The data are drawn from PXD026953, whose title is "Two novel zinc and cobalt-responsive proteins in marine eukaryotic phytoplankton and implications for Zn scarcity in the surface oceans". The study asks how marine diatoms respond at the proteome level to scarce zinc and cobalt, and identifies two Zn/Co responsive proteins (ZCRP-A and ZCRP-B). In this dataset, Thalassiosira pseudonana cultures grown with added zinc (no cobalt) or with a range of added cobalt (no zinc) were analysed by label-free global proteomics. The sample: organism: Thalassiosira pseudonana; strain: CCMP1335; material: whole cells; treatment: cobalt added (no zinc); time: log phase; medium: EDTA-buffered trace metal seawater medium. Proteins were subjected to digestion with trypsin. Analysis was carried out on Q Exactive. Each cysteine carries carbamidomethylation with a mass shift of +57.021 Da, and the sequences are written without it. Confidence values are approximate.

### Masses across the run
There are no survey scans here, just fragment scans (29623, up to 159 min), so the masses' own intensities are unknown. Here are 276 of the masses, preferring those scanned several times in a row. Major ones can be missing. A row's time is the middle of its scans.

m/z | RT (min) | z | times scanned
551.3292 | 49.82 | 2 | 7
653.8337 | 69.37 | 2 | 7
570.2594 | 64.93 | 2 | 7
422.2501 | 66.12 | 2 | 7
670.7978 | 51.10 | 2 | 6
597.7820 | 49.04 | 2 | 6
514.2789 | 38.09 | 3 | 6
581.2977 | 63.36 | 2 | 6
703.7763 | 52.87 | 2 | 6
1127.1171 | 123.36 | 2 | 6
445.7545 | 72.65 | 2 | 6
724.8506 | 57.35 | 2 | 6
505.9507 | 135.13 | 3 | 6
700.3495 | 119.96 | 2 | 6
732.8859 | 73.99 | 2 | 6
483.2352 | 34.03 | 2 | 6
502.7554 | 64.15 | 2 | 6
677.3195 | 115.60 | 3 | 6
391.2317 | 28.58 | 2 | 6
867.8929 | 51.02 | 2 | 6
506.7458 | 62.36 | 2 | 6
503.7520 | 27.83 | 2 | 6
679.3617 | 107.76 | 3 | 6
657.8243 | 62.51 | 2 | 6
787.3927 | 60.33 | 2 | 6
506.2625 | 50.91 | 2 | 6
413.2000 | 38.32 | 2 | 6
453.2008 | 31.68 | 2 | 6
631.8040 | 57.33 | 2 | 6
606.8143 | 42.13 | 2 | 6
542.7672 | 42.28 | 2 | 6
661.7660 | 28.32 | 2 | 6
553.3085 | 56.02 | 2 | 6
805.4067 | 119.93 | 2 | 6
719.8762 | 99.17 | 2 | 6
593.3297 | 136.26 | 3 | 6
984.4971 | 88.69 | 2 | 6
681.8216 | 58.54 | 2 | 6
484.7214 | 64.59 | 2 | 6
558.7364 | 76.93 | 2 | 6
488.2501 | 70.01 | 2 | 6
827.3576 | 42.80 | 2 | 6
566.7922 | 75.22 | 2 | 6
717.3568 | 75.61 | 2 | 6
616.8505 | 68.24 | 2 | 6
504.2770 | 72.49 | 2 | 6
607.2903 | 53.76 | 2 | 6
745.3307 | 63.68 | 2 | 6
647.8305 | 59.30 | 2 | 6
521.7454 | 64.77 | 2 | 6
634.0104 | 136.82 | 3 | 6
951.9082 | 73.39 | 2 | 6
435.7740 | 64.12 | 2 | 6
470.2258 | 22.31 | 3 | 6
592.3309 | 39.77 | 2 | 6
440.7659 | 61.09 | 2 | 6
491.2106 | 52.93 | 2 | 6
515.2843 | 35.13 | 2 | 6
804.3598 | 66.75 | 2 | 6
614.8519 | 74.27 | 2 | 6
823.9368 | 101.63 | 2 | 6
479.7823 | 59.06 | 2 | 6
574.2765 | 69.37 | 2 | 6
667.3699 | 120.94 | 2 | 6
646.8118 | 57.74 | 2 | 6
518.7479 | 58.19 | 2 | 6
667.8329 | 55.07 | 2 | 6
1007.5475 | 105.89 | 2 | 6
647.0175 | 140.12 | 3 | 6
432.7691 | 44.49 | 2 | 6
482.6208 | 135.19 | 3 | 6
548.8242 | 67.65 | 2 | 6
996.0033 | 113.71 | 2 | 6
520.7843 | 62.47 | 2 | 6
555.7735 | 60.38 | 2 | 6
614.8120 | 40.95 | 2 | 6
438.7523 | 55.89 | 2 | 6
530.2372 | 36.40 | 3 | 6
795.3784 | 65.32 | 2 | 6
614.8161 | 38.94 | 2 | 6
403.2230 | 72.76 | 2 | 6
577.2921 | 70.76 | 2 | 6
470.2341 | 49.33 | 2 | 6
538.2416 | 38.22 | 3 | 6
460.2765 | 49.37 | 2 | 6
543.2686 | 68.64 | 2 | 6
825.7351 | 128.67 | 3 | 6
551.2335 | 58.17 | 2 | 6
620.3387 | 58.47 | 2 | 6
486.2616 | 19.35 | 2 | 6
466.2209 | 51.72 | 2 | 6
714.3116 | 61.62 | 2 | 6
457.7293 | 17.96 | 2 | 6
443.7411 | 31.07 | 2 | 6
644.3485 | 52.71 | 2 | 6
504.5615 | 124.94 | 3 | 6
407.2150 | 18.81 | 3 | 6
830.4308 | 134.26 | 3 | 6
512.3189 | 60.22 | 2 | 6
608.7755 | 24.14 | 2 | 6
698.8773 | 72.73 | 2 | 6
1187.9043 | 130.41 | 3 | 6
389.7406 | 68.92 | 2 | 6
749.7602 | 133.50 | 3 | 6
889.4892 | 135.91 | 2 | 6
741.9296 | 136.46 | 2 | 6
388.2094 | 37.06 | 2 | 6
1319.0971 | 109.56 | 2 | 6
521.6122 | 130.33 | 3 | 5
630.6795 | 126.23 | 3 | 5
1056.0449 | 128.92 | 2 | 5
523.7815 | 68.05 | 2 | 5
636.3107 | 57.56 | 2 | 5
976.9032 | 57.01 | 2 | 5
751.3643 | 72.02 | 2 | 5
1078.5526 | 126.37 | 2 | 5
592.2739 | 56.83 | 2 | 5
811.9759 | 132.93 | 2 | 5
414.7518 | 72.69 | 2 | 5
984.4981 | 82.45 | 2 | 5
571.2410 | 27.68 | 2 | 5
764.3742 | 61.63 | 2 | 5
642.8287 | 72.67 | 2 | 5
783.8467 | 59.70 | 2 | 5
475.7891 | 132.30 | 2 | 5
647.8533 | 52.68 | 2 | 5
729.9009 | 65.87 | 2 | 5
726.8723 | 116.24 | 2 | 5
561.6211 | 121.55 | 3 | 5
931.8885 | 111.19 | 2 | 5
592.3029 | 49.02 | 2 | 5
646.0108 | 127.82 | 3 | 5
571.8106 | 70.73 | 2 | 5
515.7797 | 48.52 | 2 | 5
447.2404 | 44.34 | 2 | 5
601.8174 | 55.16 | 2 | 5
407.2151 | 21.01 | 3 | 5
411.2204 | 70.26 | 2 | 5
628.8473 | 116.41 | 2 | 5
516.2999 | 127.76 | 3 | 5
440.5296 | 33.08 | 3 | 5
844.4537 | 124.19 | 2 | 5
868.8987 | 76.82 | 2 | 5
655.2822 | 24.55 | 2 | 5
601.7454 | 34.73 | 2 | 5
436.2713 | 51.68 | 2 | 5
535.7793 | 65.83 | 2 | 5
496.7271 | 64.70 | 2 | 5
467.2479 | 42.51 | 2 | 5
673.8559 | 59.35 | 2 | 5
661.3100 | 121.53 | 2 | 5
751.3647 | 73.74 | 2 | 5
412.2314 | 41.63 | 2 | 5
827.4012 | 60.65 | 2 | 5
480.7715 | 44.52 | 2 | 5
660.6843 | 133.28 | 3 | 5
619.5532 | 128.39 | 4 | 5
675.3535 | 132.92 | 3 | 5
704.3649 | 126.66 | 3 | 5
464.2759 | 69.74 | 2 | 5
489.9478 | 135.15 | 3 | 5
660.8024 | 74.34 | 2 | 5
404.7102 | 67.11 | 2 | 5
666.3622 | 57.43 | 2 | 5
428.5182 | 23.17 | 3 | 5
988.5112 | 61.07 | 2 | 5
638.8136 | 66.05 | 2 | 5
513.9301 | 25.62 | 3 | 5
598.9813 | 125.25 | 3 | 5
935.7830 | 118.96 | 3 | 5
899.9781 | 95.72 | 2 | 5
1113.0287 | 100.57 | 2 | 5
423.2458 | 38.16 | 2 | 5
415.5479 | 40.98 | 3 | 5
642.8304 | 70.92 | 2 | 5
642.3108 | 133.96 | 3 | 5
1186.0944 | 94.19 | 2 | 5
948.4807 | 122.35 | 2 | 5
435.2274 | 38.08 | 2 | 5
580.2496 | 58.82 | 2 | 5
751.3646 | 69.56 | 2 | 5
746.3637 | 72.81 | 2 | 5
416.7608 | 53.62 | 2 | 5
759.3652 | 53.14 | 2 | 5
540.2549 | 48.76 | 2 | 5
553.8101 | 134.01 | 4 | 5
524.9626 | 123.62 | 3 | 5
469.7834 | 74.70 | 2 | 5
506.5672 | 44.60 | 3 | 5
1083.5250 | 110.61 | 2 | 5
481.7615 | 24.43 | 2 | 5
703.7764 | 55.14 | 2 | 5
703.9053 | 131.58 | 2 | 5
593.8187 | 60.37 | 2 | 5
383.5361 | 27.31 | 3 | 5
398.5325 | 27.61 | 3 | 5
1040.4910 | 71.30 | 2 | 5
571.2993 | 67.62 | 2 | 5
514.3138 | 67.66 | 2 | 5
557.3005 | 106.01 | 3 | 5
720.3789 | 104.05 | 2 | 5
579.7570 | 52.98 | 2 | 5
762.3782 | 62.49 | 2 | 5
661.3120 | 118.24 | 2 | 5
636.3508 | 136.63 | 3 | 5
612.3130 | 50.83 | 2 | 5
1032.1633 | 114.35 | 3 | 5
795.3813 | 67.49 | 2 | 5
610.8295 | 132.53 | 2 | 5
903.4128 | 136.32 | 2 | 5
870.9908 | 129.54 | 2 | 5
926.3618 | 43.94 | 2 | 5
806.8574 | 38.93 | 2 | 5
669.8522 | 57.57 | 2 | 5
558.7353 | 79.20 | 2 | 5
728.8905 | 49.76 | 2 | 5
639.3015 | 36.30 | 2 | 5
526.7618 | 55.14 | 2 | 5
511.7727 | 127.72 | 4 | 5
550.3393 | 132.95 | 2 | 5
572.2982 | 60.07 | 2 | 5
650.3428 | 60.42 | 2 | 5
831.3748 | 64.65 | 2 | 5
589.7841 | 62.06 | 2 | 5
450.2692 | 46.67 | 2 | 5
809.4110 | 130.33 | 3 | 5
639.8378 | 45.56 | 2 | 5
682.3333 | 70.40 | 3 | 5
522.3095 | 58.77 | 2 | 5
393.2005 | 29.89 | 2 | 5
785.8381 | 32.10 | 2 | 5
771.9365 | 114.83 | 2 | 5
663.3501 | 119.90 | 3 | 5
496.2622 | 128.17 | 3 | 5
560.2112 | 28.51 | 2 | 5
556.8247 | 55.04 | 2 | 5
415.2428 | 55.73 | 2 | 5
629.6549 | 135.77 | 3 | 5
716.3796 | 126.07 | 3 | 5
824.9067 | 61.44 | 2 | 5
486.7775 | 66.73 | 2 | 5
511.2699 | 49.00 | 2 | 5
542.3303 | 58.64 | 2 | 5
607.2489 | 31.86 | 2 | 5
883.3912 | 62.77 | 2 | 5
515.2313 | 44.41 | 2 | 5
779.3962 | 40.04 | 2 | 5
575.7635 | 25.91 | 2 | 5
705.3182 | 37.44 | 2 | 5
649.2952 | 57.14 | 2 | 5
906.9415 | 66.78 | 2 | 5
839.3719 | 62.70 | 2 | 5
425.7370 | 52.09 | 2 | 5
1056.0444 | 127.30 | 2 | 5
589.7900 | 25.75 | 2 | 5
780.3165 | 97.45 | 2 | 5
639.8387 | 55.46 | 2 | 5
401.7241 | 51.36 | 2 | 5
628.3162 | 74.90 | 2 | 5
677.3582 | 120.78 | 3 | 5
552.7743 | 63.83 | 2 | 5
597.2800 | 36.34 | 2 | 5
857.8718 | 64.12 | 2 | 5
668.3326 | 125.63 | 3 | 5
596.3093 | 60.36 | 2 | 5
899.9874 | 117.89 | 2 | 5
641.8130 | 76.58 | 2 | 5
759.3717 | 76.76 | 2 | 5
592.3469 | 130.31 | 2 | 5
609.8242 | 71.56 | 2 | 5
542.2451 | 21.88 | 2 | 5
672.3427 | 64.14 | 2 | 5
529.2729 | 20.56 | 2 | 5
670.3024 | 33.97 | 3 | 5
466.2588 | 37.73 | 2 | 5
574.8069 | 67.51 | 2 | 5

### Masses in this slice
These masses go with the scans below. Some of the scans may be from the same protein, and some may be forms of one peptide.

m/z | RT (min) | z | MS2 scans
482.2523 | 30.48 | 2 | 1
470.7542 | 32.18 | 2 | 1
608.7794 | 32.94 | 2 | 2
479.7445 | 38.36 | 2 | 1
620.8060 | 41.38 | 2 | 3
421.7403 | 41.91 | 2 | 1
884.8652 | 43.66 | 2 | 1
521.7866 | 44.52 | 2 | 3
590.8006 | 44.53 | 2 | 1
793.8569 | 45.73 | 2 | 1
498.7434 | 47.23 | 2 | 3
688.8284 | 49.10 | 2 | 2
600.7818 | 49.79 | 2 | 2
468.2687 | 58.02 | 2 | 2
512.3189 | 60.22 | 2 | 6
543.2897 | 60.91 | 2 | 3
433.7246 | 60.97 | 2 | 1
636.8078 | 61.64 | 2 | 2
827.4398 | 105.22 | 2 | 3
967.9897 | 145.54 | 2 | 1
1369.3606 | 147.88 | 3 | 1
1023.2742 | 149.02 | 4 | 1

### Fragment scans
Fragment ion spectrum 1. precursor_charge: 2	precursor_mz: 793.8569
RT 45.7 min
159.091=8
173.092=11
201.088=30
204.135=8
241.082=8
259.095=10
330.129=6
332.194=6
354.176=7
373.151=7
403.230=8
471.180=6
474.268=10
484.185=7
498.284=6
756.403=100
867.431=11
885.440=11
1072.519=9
Interpretation: AEEEGWEPGQAAQGK
Reliability: 0.99
Protein: Uncharacterized protein (THAPSDRAFT_22547, B8C1S0, Thalassiosira pseudonana)
Marked peaks: Imm-W = 159.091, a2 = 173.092, b2 = 201.088, y2 = 204.135, int. EE-H2O = 241.082, int. EE = 259.095, b3 = 330.129, y3 = 332.194, int. PGQA = 354.176, int. EGW = 373.151, y4 = 403.230, y5 = 474.268, y8 = 756.403, y9-H2O = 867.431, y9 = 885.440

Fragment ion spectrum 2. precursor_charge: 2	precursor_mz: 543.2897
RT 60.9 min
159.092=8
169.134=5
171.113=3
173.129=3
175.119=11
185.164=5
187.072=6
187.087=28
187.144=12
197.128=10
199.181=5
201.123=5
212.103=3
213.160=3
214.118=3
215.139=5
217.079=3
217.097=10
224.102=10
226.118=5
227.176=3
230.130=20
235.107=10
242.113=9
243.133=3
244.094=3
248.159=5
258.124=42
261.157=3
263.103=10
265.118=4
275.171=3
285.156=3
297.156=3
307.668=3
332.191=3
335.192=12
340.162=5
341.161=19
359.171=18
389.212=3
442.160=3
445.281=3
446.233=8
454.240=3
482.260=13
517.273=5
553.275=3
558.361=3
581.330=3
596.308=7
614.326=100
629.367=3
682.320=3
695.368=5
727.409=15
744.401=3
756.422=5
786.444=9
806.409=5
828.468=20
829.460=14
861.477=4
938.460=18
Interpretation: AWTLPAGNGAK
Reliability: 0.99
Protein: Dual function enzyme: UDP-glucose 4-epimerase (GALE3, B8C6W7, Thalassiosira pseudonana)
Marked peaks: Imm-W = 159.092, int. TL-CO = 187.144, int. TL-H2O = 197.128, y2-NH3 = 201.123, int. TL = 215.139, int. PAG = 226.118, a2 = 230.130, b2 = 258.124, y3 = 275.171, y7 2+ = 307.668, int. PAGN = 340.162, b3-H2O = 341.161, b3 = 359.171, y4 = 389.212, y5 = 446.233, b4-H2O = 454.240, y6 = 517.273, y7 = 614.326, y8 = 727.409
Apparently also in the isolation window: FDQNVFSTK (2+, m/z 543.27): y2 = 248.159, b2 = 263.103, y3 = 335.192, y4 = 482.260, y5 = 581.330, y6 = 695.368, y8 = 938.460

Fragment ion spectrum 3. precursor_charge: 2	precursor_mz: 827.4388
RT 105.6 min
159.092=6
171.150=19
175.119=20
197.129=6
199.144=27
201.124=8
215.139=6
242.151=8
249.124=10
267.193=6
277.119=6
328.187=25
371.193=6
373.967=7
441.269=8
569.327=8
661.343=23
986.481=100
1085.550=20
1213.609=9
Interpretation: VVELQVPDEVLEER
Reliability: 0.90
Protein: Adenylate kinase active site lid domain-containing protein (THAPSDRAFT_31809, B8BTZ3, Thalassiosira pseudonana)
Marked peaks: a2 = 171.150, y1 = 175.119, int. VP = 197.129, b2 = 199.144, int. LQ = 242.151, b3 = 328.187, int. ELQ = 371.193, b4 = 441.269, b5 = 569.327, y8 = 986.481, y9 = 1085.550, y10 = 1213.609

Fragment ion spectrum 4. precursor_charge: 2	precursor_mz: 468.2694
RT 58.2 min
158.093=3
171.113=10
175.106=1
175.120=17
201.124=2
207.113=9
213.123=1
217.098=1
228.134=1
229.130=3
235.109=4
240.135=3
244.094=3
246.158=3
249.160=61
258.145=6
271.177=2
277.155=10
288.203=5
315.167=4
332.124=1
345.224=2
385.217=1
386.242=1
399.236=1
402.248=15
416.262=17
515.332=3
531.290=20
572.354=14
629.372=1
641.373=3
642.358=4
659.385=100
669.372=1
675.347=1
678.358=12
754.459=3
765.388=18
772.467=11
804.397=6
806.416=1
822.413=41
Interpretation: YLSGLGVAR
Reliability: 0.99
Protein: Band 7 domain-containing protein (THAPSDRAFT_40630, B8C1Y2, Thalassiosira pseudonana)
Marked peaks: y1-NH3 = 158.093, int. GL = 171.113, y1 = 175.120, int. LS = 201.124, int. GLG = 228.134, y2-NH3 = 229.130, int. LSG-H2O = 240.135, y2 = 246.158, a2 = 249.160, int. LSG = 258.145, b2 = 277.155, int. SGLG = 315.167, y3 = 345.224, y4-NH3 = 385.217, y4 = 402.248, y5 = 515.332, y6 = 572.354, y7-H2O = 641.373, y7-NH3 = 642.358, y7 = 659.385, y8-H2O = 754.459, y8 = 772.467

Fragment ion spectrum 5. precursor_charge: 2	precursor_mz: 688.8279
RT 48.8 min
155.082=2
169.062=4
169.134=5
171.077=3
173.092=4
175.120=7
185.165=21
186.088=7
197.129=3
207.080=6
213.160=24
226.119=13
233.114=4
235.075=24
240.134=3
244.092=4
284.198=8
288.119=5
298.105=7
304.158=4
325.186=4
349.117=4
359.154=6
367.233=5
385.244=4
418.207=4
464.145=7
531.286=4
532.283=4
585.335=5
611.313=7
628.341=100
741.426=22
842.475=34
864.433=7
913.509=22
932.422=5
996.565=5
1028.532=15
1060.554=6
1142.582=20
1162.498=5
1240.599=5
Interpretation: M(+15.99)SNDATLPLNER
Reliability: 0.99
Protein: Mitochondrial carrier protein (THAPSDRAFT_20731, B8BQD1, Thalassiosira pseudonana)
Marked peaks: int. AT-H2O = 155.082, b2-CH4SO = 171.077, int. AT = 173.092, y1 = 175.120, a2 = 207.080, b2 = 235.075, int. NE = 244.092, int. DAT = 288.119, y2 = 304.158, int. PLN = 325.186, b3 = 349.117, y3 = 418.207, b4 = 464.145, y4 = 531.286, y5-NH3 = 611.313, y5 = 628.341, y6 = 741.426, y7 = 842.475, y8 = 913.509, y9 = 1028.532, y10 = 1142.582

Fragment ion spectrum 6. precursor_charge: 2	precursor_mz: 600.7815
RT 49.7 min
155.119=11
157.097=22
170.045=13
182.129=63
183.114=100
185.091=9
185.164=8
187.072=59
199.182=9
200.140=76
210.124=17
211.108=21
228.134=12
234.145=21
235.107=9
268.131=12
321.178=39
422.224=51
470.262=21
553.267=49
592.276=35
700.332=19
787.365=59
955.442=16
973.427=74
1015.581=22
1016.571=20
Interpretation: QVGESFMTSSK
Reliability: 0.99
Protein: Band 7 domain-containing protein (THAPSDRAFT_40630, B8C1Y2, Thalassiosira pseudonana)
Marked peaks: int. VG = 157.097, int. GE = 187.072, a2 = 200.140, b2-H2O = 210.124, b2-NH3 = 211.108, b2 = 228.134, y2 = 234.145, int. SF = 235.107, b3-NH3 = 268.131, y3 = 321.178, y4 = 422.224, y5 = 553.267, precursor-NH3 2+ = 592.276, y6 = 700.332, y7 = 787.365, y9 = 973.427

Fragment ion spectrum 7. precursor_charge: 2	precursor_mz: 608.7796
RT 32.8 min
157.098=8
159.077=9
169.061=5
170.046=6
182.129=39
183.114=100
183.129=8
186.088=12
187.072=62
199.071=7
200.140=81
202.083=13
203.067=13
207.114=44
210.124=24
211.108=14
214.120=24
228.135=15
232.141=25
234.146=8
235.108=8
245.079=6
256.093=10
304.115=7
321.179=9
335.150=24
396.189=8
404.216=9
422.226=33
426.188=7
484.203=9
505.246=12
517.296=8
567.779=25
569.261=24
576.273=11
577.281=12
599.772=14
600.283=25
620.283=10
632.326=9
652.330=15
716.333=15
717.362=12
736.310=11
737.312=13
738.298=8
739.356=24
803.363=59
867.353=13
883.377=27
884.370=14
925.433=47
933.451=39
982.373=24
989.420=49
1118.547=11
Against scan 6, this peptide measures about 16.00 Da heavier. The peaks in common include that scan's b2, y2, y3 and y4. Moved by the same mass: scan 6's y5 to 569.261, y6 to 716.333, y7 to 803.363, y9 to 989.420.
Interpretation: QVGESFM(+15.99)TSSK
Reliability: 0.99
Protein: Band 7 domain-containing protein (THAPSDRAFT_40630, B8C1Y2, Thalassiosira pseudonana)
Marked peaks: a2 = 200.140, b2-H2O = 210.124, b2-NH3 = 211.108, b2 = 228.135, y2 = 234.146, y3 = 321.179, b4-H2O = 396.189, y4-H2O = 404.216, y4 = 422.226, b5-NH3 = 484.203, y5 = 569.261, precursor-H2O 2+ = 599.772, y6-CH4SO = 652.330, y6 = 716.333, y7 = 803.363, y9-CH4SO = 925.433, y9 = 989.420

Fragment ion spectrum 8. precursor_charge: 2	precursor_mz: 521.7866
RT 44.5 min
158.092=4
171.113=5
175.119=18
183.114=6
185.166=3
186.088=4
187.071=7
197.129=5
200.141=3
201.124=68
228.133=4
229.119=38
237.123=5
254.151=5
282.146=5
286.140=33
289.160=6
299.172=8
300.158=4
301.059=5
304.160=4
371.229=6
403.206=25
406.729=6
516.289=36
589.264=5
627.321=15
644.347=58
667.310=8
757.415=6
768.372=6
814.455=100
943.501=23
Interpretation: VEGLQINNR
Reliability: 0.99
Protein: CRAL-TRIO domain-containing protein (THAPSDRAFT_1875, B8BS65, Thalassiosira pseudonana)
Marked peaks: y1-NH3 = 158.092, int. GL = 171.113, y1 = 175.119, int. EG = 187.071, int. IN-CO = 200.141, a2 = 201.124, int. IN = 228.133, b2 = 229.119, int. EGL-H2O = 282.146, b3 = 286.140, y2 = 289.160, int. GLQ = 299.172, int. EGL = 300.158, y3 = 403.206, y4 = 516.289, y5-NH3 = 627.321, y5 = 644.347, y7 = 814.455, y8 = 943.501

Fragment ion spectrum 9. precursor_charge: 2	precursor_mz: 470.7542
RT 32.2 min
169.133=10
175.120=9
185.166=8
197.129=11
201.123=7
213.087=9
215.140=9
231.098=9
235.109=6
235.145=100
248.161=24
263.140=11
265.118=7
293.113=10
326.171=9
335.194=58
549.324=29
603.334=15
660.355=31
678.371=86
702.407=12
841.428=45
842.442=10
Interpretation: VYETISTK
Reliability: 0.99
Protein: DUF7495 domain-containing protein (THAPS_23556, B5YNI6, Thalassiosira pseudonana)
Marked peaks: int. TI-H2O = 197.129, int. IS = 201.123, int. ET-H2O = 213.087, int. TI = 215.140, int. ET = 231.098, a2 = 235.145, y2 = 248.161, b2 = 263.140, int. YE-CO = 265.118, int. YE = 293.113, y3 = 335.194, y5 = 549.324, y6-H2O = 660.355, y6 = 678.371, y7 = 841.428

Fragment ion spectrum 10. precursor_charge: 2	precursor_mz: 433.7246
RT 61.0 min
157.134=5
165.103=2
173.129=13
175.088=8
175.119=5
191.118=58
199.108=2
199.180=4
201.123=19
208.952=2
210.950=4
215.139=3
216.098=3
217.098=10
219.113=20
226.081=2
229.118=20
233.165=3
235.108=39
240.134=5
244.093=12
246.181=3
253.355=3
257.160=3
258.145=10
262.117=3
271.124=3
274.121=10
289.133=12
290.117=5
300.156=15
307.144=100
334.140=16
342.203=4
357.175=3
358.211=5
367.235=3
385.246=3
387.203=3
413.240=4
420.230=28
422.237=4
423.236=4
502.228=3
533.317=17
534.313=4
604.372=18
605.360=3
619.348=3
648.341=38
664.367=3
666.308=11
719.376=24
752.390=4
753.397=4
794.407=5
Interpretation: FADLICK
Reliability: 0.99
Protein: RS18, ribosomal protein 18 40S small ribosomal subunit (RS18, B8BTA9, Thalassiosira pseudonana)
Marked peaks: a2 = 191.118, int. DL-CO = 201.123, b2 = 219.113, int. DL = 229.118, int. IC = 274.121, y2-H2O = 289.133, y2-NH3 = 290.117, int. ADL = 300.156, y2 = 307.144, b3 = 334.140, int. DLI = 342.203, int. ADLI = 413.240, y3 = 420.230, y4 = 533.317, y5 = 648.341, y6 = 719.376

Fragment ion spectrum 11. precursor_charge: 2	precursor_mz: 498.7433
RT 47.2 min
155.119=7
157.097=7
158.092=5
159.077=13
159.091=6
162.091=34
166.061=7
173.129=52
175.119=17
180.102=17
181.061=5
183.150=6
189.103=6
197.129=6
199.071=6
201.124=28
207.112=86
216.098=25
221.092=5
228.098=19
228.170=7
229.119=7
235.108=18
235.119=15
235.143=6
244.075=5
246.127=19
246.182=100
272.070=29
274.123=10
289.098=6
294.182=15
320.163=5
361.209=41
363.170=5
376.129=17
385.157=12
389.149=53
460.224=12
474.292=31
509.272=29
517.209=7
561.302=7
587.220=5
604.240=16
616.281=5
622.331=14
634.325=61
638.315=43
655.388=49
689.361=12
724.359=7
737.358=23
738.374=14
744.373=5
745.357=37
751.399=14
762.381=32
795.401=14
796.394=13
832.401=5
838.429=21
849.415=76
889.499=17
Interpretation: FSQCLDVK
Reliability: 0.99
Protein: Uncharacterized protein (THAPSDRAFT_23191, B8C680, Thalassiosira pseudonana)
Marked peaks: a2 = 207.112, y2-H2O = 228.170, b2 = 235.108, y2 = 246.182, y3 = 361.209, b3 = 363.170, int. SQC = 376.129, int. CLD = 389.149, y4 = 474.292, int. QCLD = 517.209, y5 = 634.325, y6-H2O = 744.373, y6-NH3 = 745.357, y6 = 762.381, y7 = 849.415

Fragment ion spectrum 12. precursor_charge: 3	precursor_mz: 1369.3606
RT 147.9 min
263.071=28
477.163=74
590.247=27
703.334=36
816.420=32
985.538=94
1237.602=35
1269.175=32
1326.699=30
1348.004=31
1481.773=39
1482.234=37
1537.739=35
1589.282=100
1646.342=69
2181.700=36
Interpretation: DVM(+15.99)DILLLSQYFDTLSTVGAN(+0.98)SLILEHDPSTVANLQR
Reliability: 0.65
Other contenders: something unlisted - 0.35
Protein: Band 7 domain-containing protein (THAPSDRAFT_40630, B8C1Y2, Thalassiosira pseudonana), if the peptide is right
Marked peaks: int. M(+15.99)D = 263.071, b4 = 477.163, b5 = 590.247, b6 = 703.334, b7 = 816.420, y9 = 985.538, y24 2+ = 1269.175, y25 2+ = 1326.699, y27 2+ = 1481.773, y29 2+ = 1589.282

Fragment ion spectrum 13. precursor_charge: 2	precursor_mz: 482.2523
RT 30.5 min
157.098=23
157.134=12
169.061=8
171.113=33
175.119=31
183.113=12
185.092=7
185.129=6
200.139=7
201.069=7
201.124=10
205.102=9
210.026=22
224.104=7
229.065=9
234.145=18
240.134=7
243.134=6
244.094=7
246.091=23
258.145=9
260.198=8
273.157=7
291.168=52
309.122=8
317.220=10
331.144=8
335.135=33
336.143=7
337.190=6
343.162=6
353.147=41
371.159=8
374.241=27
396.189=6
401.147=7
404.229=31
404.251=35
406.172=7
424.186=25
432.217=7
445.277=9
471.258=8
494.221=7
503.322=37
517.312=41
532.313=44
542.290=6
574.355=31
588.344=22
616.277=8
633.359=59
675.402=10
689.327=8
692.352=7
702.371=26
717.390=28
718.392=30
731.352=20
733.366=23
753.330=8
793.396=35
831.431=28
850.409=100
Interpretation: LGCTSAGGLK
Reliability: 0.99
Protein: Copper transporter (THAPSDRAFT_25735, B8CFM1, Thalassiosira pseudonana)
Marked peaks: b2 = 171.113, y6-NH3 2+ = 258.145, y2 = 260.198, y3 = 317.220, b3 = 331.144, y4 = 374.241, y5 = 445.277, y6 = 532.313, y7 = 633.359, y8 = 793.396, y9 = 850.409

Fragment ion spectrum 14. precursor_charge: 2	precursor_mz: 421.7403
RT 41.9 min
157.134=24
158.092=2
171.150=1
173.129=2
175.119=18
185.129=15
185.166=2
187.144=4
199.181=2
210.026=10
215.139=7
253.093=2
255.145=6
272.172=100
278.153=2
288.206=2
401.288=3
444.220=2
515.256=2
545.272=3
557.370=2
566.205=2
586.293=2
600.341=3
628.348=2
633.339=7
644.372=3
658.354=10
Interpretation: ALITGDPR
Reliability: 0.50
Other contenders: ALLTGDPR - 0.50
Protein: cGMP-dependent protein kinase (THAPSDRAFT_32704, B8BWJ4, Thalassiosira pseudonana)
Marked peaks for the leading candidate: a2 = 157.134, y1-NH3 = 158.092, y1 = 175.119, b2 = 185.129, int. IT-CO = 187.144, int. IT = 215.139, y2-NH3 = 255.145, y2 = 272.172, y4 = 444.220, y5 = 545.272, y6 = 658.354

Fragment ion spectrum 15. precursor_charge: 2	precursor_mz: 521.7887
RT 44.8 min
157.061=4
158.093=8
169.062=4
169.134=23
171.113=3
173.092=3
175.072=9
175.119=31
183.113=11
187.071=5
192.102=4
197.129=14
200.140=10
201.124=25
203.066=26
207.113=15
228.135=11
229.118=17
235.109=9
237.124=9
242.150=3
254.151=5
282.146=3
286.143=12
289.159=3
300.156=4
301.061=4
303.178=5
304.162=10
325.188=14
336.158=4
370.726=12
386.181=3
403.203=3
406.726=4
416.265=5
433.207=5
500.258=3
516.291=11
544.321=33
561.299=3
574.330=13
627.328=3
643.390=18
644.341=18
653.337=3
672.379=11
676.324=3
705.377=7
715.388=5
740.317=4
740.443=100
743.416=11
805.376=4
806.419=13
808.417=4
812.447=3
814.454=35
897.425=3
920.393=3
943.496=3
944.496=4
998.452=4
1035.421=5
The same precursor as scan 8 and at about the same time. Shared peaks include scan 8's b3, y1, y2, y3, y4, y5, y7 and y8.
Interpretation: VEGLQINNR
Reliability: 0.99
Protein: CRAL-TRIO domain-containing protein (THAPSDRAFT_1875, B8BS65, Thalassiosira pseudonana)
Marked peaks: y1-NH3 = 158.093, y1 = 175.119, a2 = 201.124, b2 = 229.118, int. EGL-H2O = 282.146, b3 = 286.143, y2 = 289.159, int. EGL = 300.156, y3-NH3 = 386.181, y3 = 403.203, y4 = 516.291, y5-NH3 = 627.328, y5 = 644.341, y7 = 814.454, y8 = 943.496
Apparently also in the isolation window: YATMSAIQR (2+, m/z 520.76): b2 = 235.109, y2 = 303.178, b3 = 336.158, y3 = 416.265, y5 = 574.330, y6 = 705.377, y7 = 806.419

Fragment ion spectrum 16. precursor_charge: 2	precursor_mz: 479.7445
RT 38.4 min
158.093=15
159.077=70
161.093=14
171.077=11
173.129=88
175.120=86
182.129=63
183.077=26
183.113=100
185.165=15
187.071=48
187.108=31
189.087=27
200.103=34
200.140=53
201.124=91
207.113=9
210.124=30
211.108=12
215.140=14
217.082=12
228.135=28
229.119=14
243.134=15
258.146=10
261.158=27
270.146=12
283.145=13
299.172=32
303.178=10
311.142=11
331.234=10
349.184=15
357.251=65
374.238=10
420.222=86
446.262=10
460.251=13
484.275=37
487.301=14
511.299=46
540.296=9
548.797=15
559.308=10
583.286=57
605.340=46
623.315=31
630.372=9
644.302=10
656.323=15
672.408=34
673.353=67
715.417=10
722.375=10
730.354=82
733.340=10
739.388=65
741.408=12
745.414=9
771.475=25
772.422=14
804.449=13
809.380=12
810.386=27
Interpretation: QVFYASSR with an M+1 precursor
Reliability: 0.99
Protein: Mitochondrial carrier protein (THAPSDRAFT_20731, B8BQD1, Thalassiosira pseudonana)
Marked peaks: y1-NH3 = 158.093, y1 = 175.120, a2 = 200.140, b2-H2O = 210.124, b2-NH3 = 211.108, b2 = 228.135, y5-H2O 2+ = 283.145, y3 = 349.184, y4 = 420.222, y5 = 583.286, y6 = 730.354

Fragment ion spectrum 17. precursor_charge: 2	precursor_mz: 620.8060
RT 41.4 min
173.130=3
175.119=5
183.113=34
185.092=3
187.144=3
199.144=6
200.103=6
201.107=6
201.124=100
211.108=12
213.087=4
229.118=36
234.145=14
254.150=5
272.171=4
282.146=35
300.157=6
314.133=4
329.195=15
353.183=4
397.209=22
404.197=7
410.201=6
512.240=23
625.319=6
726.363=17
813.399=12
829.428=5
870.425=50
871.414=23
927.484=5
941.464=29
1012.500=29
Interpretation: EVAAGSTLDYSK
Reliability: 0.99
Protein: Dual function enzyme: UDP-glucose 4-epimerase (GALE3, B8C6W7, Thalassiosira pseudonana)
Marked peaks: int. AAG = 200.103, a2 = 201.124, b2-H2O = 211.108, b2 = 229.118, y2 = 234.145, b3-H2O = 282.146, b3 = 300.157, b4-H2O = 353.183, y3 = 397.209, b5-H2O = 410.201, y4 = 512.240, y5 = 625.319, y6 = 726.363, y7 = 813.399, y8 = 870.425, y9 = 941.464, y10 = 1012.500

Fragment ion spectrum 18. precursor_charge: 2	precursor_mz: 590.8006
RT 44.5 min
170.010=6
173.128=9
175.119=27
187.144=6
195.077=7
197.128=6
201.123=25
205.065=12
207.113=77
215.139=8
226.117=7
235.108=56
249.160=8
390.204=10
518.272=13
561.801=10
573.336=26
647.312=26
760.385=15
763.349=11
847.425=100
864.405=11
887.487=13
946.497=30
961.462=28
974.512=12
Interpretation: AYVSLEQSQR
Reliability: 0.99
Protein: Uncharacterized protein (THAPSDRAFT_25505, B8LDJ5, Thalassiosira pseudonana)
Marked peaks: int. SL-CO = 173.128, y1 = 175.119, int. SL = 201.123, a2 = 207.113, b2 = 235.108, y3 = 390.204, y4 = 518.272, y5 = 647.312, y6 = 760.385, y7 = 847.425, y8 = 946.497

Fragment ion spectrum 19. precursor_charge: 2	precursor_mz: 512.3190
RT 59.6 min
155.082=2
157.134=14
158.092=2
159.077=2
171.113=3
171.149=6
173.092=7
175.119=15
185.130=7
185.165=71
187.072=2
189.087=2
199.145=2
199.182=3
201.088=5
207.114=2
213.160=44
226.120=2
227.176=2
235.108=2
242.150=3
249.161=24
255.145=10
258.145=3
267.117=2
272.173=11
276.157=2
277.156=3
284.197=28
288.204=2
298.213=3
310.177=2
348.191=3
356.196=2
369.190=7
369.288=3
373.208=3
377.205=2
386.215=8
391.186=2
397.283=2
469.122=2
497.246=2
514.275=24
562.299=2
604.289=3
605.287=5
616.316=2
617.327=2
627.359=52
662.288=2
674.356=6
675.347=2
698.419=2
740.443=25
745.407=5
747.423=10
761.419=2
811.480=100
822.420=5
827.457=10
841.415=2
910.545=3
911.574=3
Interpretation: LVAIIQNPR
Reliability: 0.50
Other contenders: IVAIIQNPR - 0.50
Protein: RS18, ribosomal protein 18 40S small ribosomal subunit (RS18, B8BTA9, Thalassiosira pseudonana)
Marked peaks for the leading candidate: int. AI-CO = 157.134, y1-NH3 = 158.092, int. VA = 171.113, y1 = 175.119, int. AI = 185.130, a2 = 185.165, int. II-CO = 199.182, b2 = 213.160, int. II = 227.176, int. IQ = 242.150, y2-NH3 = 255.145, y2 = 272.173, b3 = 284.197, int. AII = 298.213, int. IQN = 356.196, y3-NH3 = 369.190, a4 = 369.288, y3 = 386.215, b4 = 397.283, y4-NH3 = 497.246, y4 = 514.275, y5 = 627.359, y6 = 740.443, y7 = 811.480, y8 = 910.545

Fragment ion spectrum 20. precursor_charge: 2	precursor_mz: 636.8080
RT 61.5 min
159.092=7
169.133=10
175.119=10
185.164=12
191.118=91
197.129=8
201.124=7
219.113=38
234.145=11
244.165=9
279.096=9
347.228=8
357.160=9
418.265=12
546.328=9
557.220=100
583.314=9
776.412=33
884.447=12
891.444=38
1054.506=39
Interpretation: AFYDTEQALSK
Reliability: 0.99
Protein: Aspartate-ammonia ligase (ASA, B8CCA0, Thalassiosira pseudonana)
Marked peaks: a2 = 191.118, int. LS = 201.124, b2 = 219.113, y2 = 234.145, int. YD = 279.096, y3 = 347.228, y4 = 418.265, y5 = 546.328, y7 = 776.412, y8 = 891.444, y9 = 1054.506

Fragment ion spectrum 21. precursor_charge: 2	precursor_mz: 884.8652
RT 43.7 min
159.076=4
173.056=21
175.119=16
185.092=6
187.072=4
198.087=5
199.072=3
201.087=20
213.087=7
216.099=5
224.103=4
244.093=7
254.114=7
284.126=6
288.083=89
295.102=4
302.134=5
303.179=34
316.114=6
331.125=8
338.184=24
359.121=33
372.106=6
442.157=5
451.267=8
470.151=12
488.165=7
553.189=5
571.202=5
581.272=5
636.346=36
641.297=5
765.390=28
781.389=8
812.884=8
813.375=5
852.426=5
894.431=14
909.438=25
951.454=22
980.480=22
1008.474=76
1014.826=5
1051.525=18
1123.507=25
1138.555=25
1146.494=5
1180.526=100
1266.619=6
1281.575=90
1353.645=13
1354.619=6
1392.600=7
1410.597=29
Interpretation: DGDAETGDGGEEGQLYR
Reliability: 0.99
Protein: DUF7495 domain-containing protein (THAPS_23556, B5YNI6, Thalassiosira pseudonana)
Marked peaks: int. TG = 159.076, b2 = 173.056, y1 = 175.119, int. DA = 187.072, int. AE = 201.087, int. GDA = 244.093, int. AET-H2O = 284.126, b3 = 288.083, int. AET = 302.134, int. DAE = 316.114, a4 = 331.125, y2 = 338.184, b4 = 359.121, y3 = 451.267, b5-H2O = 470.151, b5 = 488.165, b6-H2O = 571.202, y5 = 636.346, y12 2+ = 641.297, y6 = 765.390, y7 = 894.431, y8 = 951.454, y9 = 1008.474, y10 = 1123.507, y11 = 1180.526, y12 = 1281.575, y13-H2O = 1392.600

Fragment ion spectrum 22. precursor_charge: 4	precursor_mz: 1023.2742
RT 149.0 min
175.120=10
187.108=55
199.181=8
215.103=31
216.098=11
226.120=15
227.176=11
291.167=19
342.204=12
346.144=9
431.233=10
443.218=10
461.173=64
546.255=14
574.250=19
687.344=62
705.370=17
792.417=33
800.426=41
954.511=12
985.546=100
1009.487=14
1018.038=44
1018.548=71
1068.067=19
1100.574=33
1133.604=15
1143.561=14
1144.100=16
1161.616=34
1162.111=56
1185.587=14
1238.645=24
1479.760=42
Interpretation: DVMDILLLSQYFDTLSTVGANSLILEHDPSTVANLQR with an M+1 precursor
Reliability: 0.40
Other contenders: DVMDILLLSQYFDTLSTVGAN(+0.98)SLILEHDPSTVANLQR - 0.25; DVMDILLLSQ(+0.98)YFDTLSTVGANSLILEHDPSTVANLQR - 0.10; something unlisted - 0.25
Protein: Band 7 domain-containing protein (THAPSDRAFT_40630, B8C1Y2, Thalassiosira pseudonana), if the peptide is right
Marked peaks for the leading candidate: y1 = 175.120, a2 = 187.108, int. IL-CO = 199.181, b2 = 215.103, int. SQ = 216.098, int. IL = 227.176, int. DIL = 342.204, b3 = 346.144, b4 = 461.173, b6 = 687.344, b7 = 800.426, y9 = 985.546, y19 2+ = 1018.038, y19 2+ 13C = 1018.548, y10 = 1100.574, y22 2+ = 1161.616, y22 2+ 13C = 1162.111, y13 = 1479.760

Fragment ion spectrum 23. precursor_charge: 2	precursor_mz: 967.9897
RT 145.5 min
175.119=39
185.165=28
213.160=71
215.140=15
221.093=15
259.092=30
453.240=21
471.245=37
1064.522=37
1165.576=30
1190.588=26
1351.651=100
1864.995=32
Interpretation: LVEELWTEEEELFLR
Reliability: 0.90
Protein: Uncharacterized protein (THAPSDRAFT_25505, B8LDJ5, Thalassiosira pseudonana)
Marked peaks: y1 = 175.119, a2 = 185.165, b2 = 213.160, int. EE = 259.092, b4 = 471.245, y8 = 1064.522, y9 = 1165.576, y10 = 1351.651

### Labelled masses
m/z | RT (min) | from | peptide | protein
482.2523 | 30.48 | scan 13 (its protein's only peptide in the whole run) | LGCTSAGGLK | Copper transporter (B8CFM1) (rests on one peptide)
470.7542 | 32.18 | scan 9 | VYETISTK | DUF7495 domain-containing protein (B5YNI6)
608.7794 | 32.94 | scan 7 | QVGESFM(+15.99)TSSK | Band 7 domain-containing protein (B8C1Y2)
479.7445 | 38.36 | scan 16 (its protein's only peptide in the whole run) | QVFYASSR with an M+1 precursor | Mitochondrial carrier protein (B8BQD1) (rests on one peptide)
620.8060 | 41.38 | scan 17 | EVAAGSTLDYSK | GALE3
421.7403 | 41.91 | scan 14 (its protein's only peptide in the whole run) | ALITGDPR (I or L uncertain) | cGMP-dependent protein kinase (B8BWJ4) (rests on one peptide)
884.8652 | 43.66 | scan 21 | DGDAETGDGGEEGQLYR | DUF7495 domain-containing protein (B5YNI6)
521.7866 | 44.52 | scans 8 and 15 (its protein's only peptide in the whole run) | VEGLQINNR | CRAL-TRIO domain-containing protein (B8BS65) (rests on one peptide)
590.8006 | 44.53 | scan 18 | AYVSLEQSQR | Uncharacterized protein (B8LDJ5)
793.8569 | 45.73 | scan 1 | AEEEGWEPGQAAQGK | Uncharacterized protein (B8C1S0)
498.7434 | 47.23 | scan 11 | FSQCLDVK | Uncharacterized protein (B8C680)
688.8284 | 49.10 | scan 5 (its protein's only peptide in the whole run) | M(+15.99)SNDATLPLNER | Mitochondrial carrier protein (B8BQD1) (rests on one peptide)
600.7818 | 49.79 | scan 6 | QVGESFMTSSK | Band 7 domain-containing protein (B8C1Y2)
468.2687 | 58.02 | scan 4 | YLSGLGVAR | Band 7 domain-containing protein (B8C1Y2)
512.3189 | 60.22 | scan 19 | LVAIIQNPR (I or L uncertain) | RS18
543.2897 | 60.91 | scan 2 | AWTLPAGNGAK | GALE3
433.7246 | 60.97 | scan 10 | FADLICK | RS18
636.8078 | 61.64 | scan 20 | AFYDTEQALSK | ASA
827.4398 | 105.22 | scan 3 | VVELQVPDEVLEER | Adenylate kinase active site lid domain-containing protein (B8BTZ3)
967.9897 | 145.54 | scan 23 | LVEELWTEEEELFLR | Uncharacterized protein (B8LDJ5)
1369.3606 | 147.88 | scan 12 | DVM(+15.99)DILLLSQYFDTLSTVGAN(+0.98)SLILEHDPSTVANLQR (uncertain) | Band 7 domain-containing protein (B8C1Y2), if the peptide is right
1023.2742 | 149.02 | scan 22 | DVMDILLLSQYFDTLSTVGANSLILEHDPSTVANLQR with an M+1 precursor (only a guess) | Band 7 domain-containing protein (B8C1Y2), if the peptide is right

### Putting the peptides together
- Scans 2 and 17: 2 peptides of Dual function enzyme: UDP-glucose 4-epimerase (GALE3, B8C6W7, Thalassiosira pseudonana). These scans cover residues 6-16 and 331-342 of its 363 residues.
- Scans 4, 6 and 7: 2 peptides of Band 7 domain-containing protein (THAPSDRAFT_40630, B8C1Y2, Thalassiosira pseudonana). These scans cover residues 205-213 and 277-287 of its 293 residues. Scans 12 and 22 may belong here too.
- Scans 5 and 16: 2 peptides of Mitochondrial carrier protein (THAPSDRAFT_20731, B8BQD1, Thalassiosira pseudonana). These scans cover residues 82-89 and 137-148 of its 305 residues.
- Scans 9 and 21: 2 peptides of DUF7495 domain-containing protein (THAPS_23556, B5YNI6, Thalassiosira pseudonana). These scans cover residues 155-171 and 657-664 of its 1276 residues.
- Scans 10 and 19: 2 peptides of RS18, ribosomal protein 18 40S small ribosomal subunit (RS18, B8BTA9, Thalassiosira pseudonana). These scans cover residues 42-48 and 69-77 of its 146 residues.
- Scans 18 and 23: 2 peptides of Uncharacterized protein (THAPSDRAFT_25505, B8LDJ5, Thalassiosira pseudonana). These scans cover residues 65-74 and 191-205 of its 279 residues.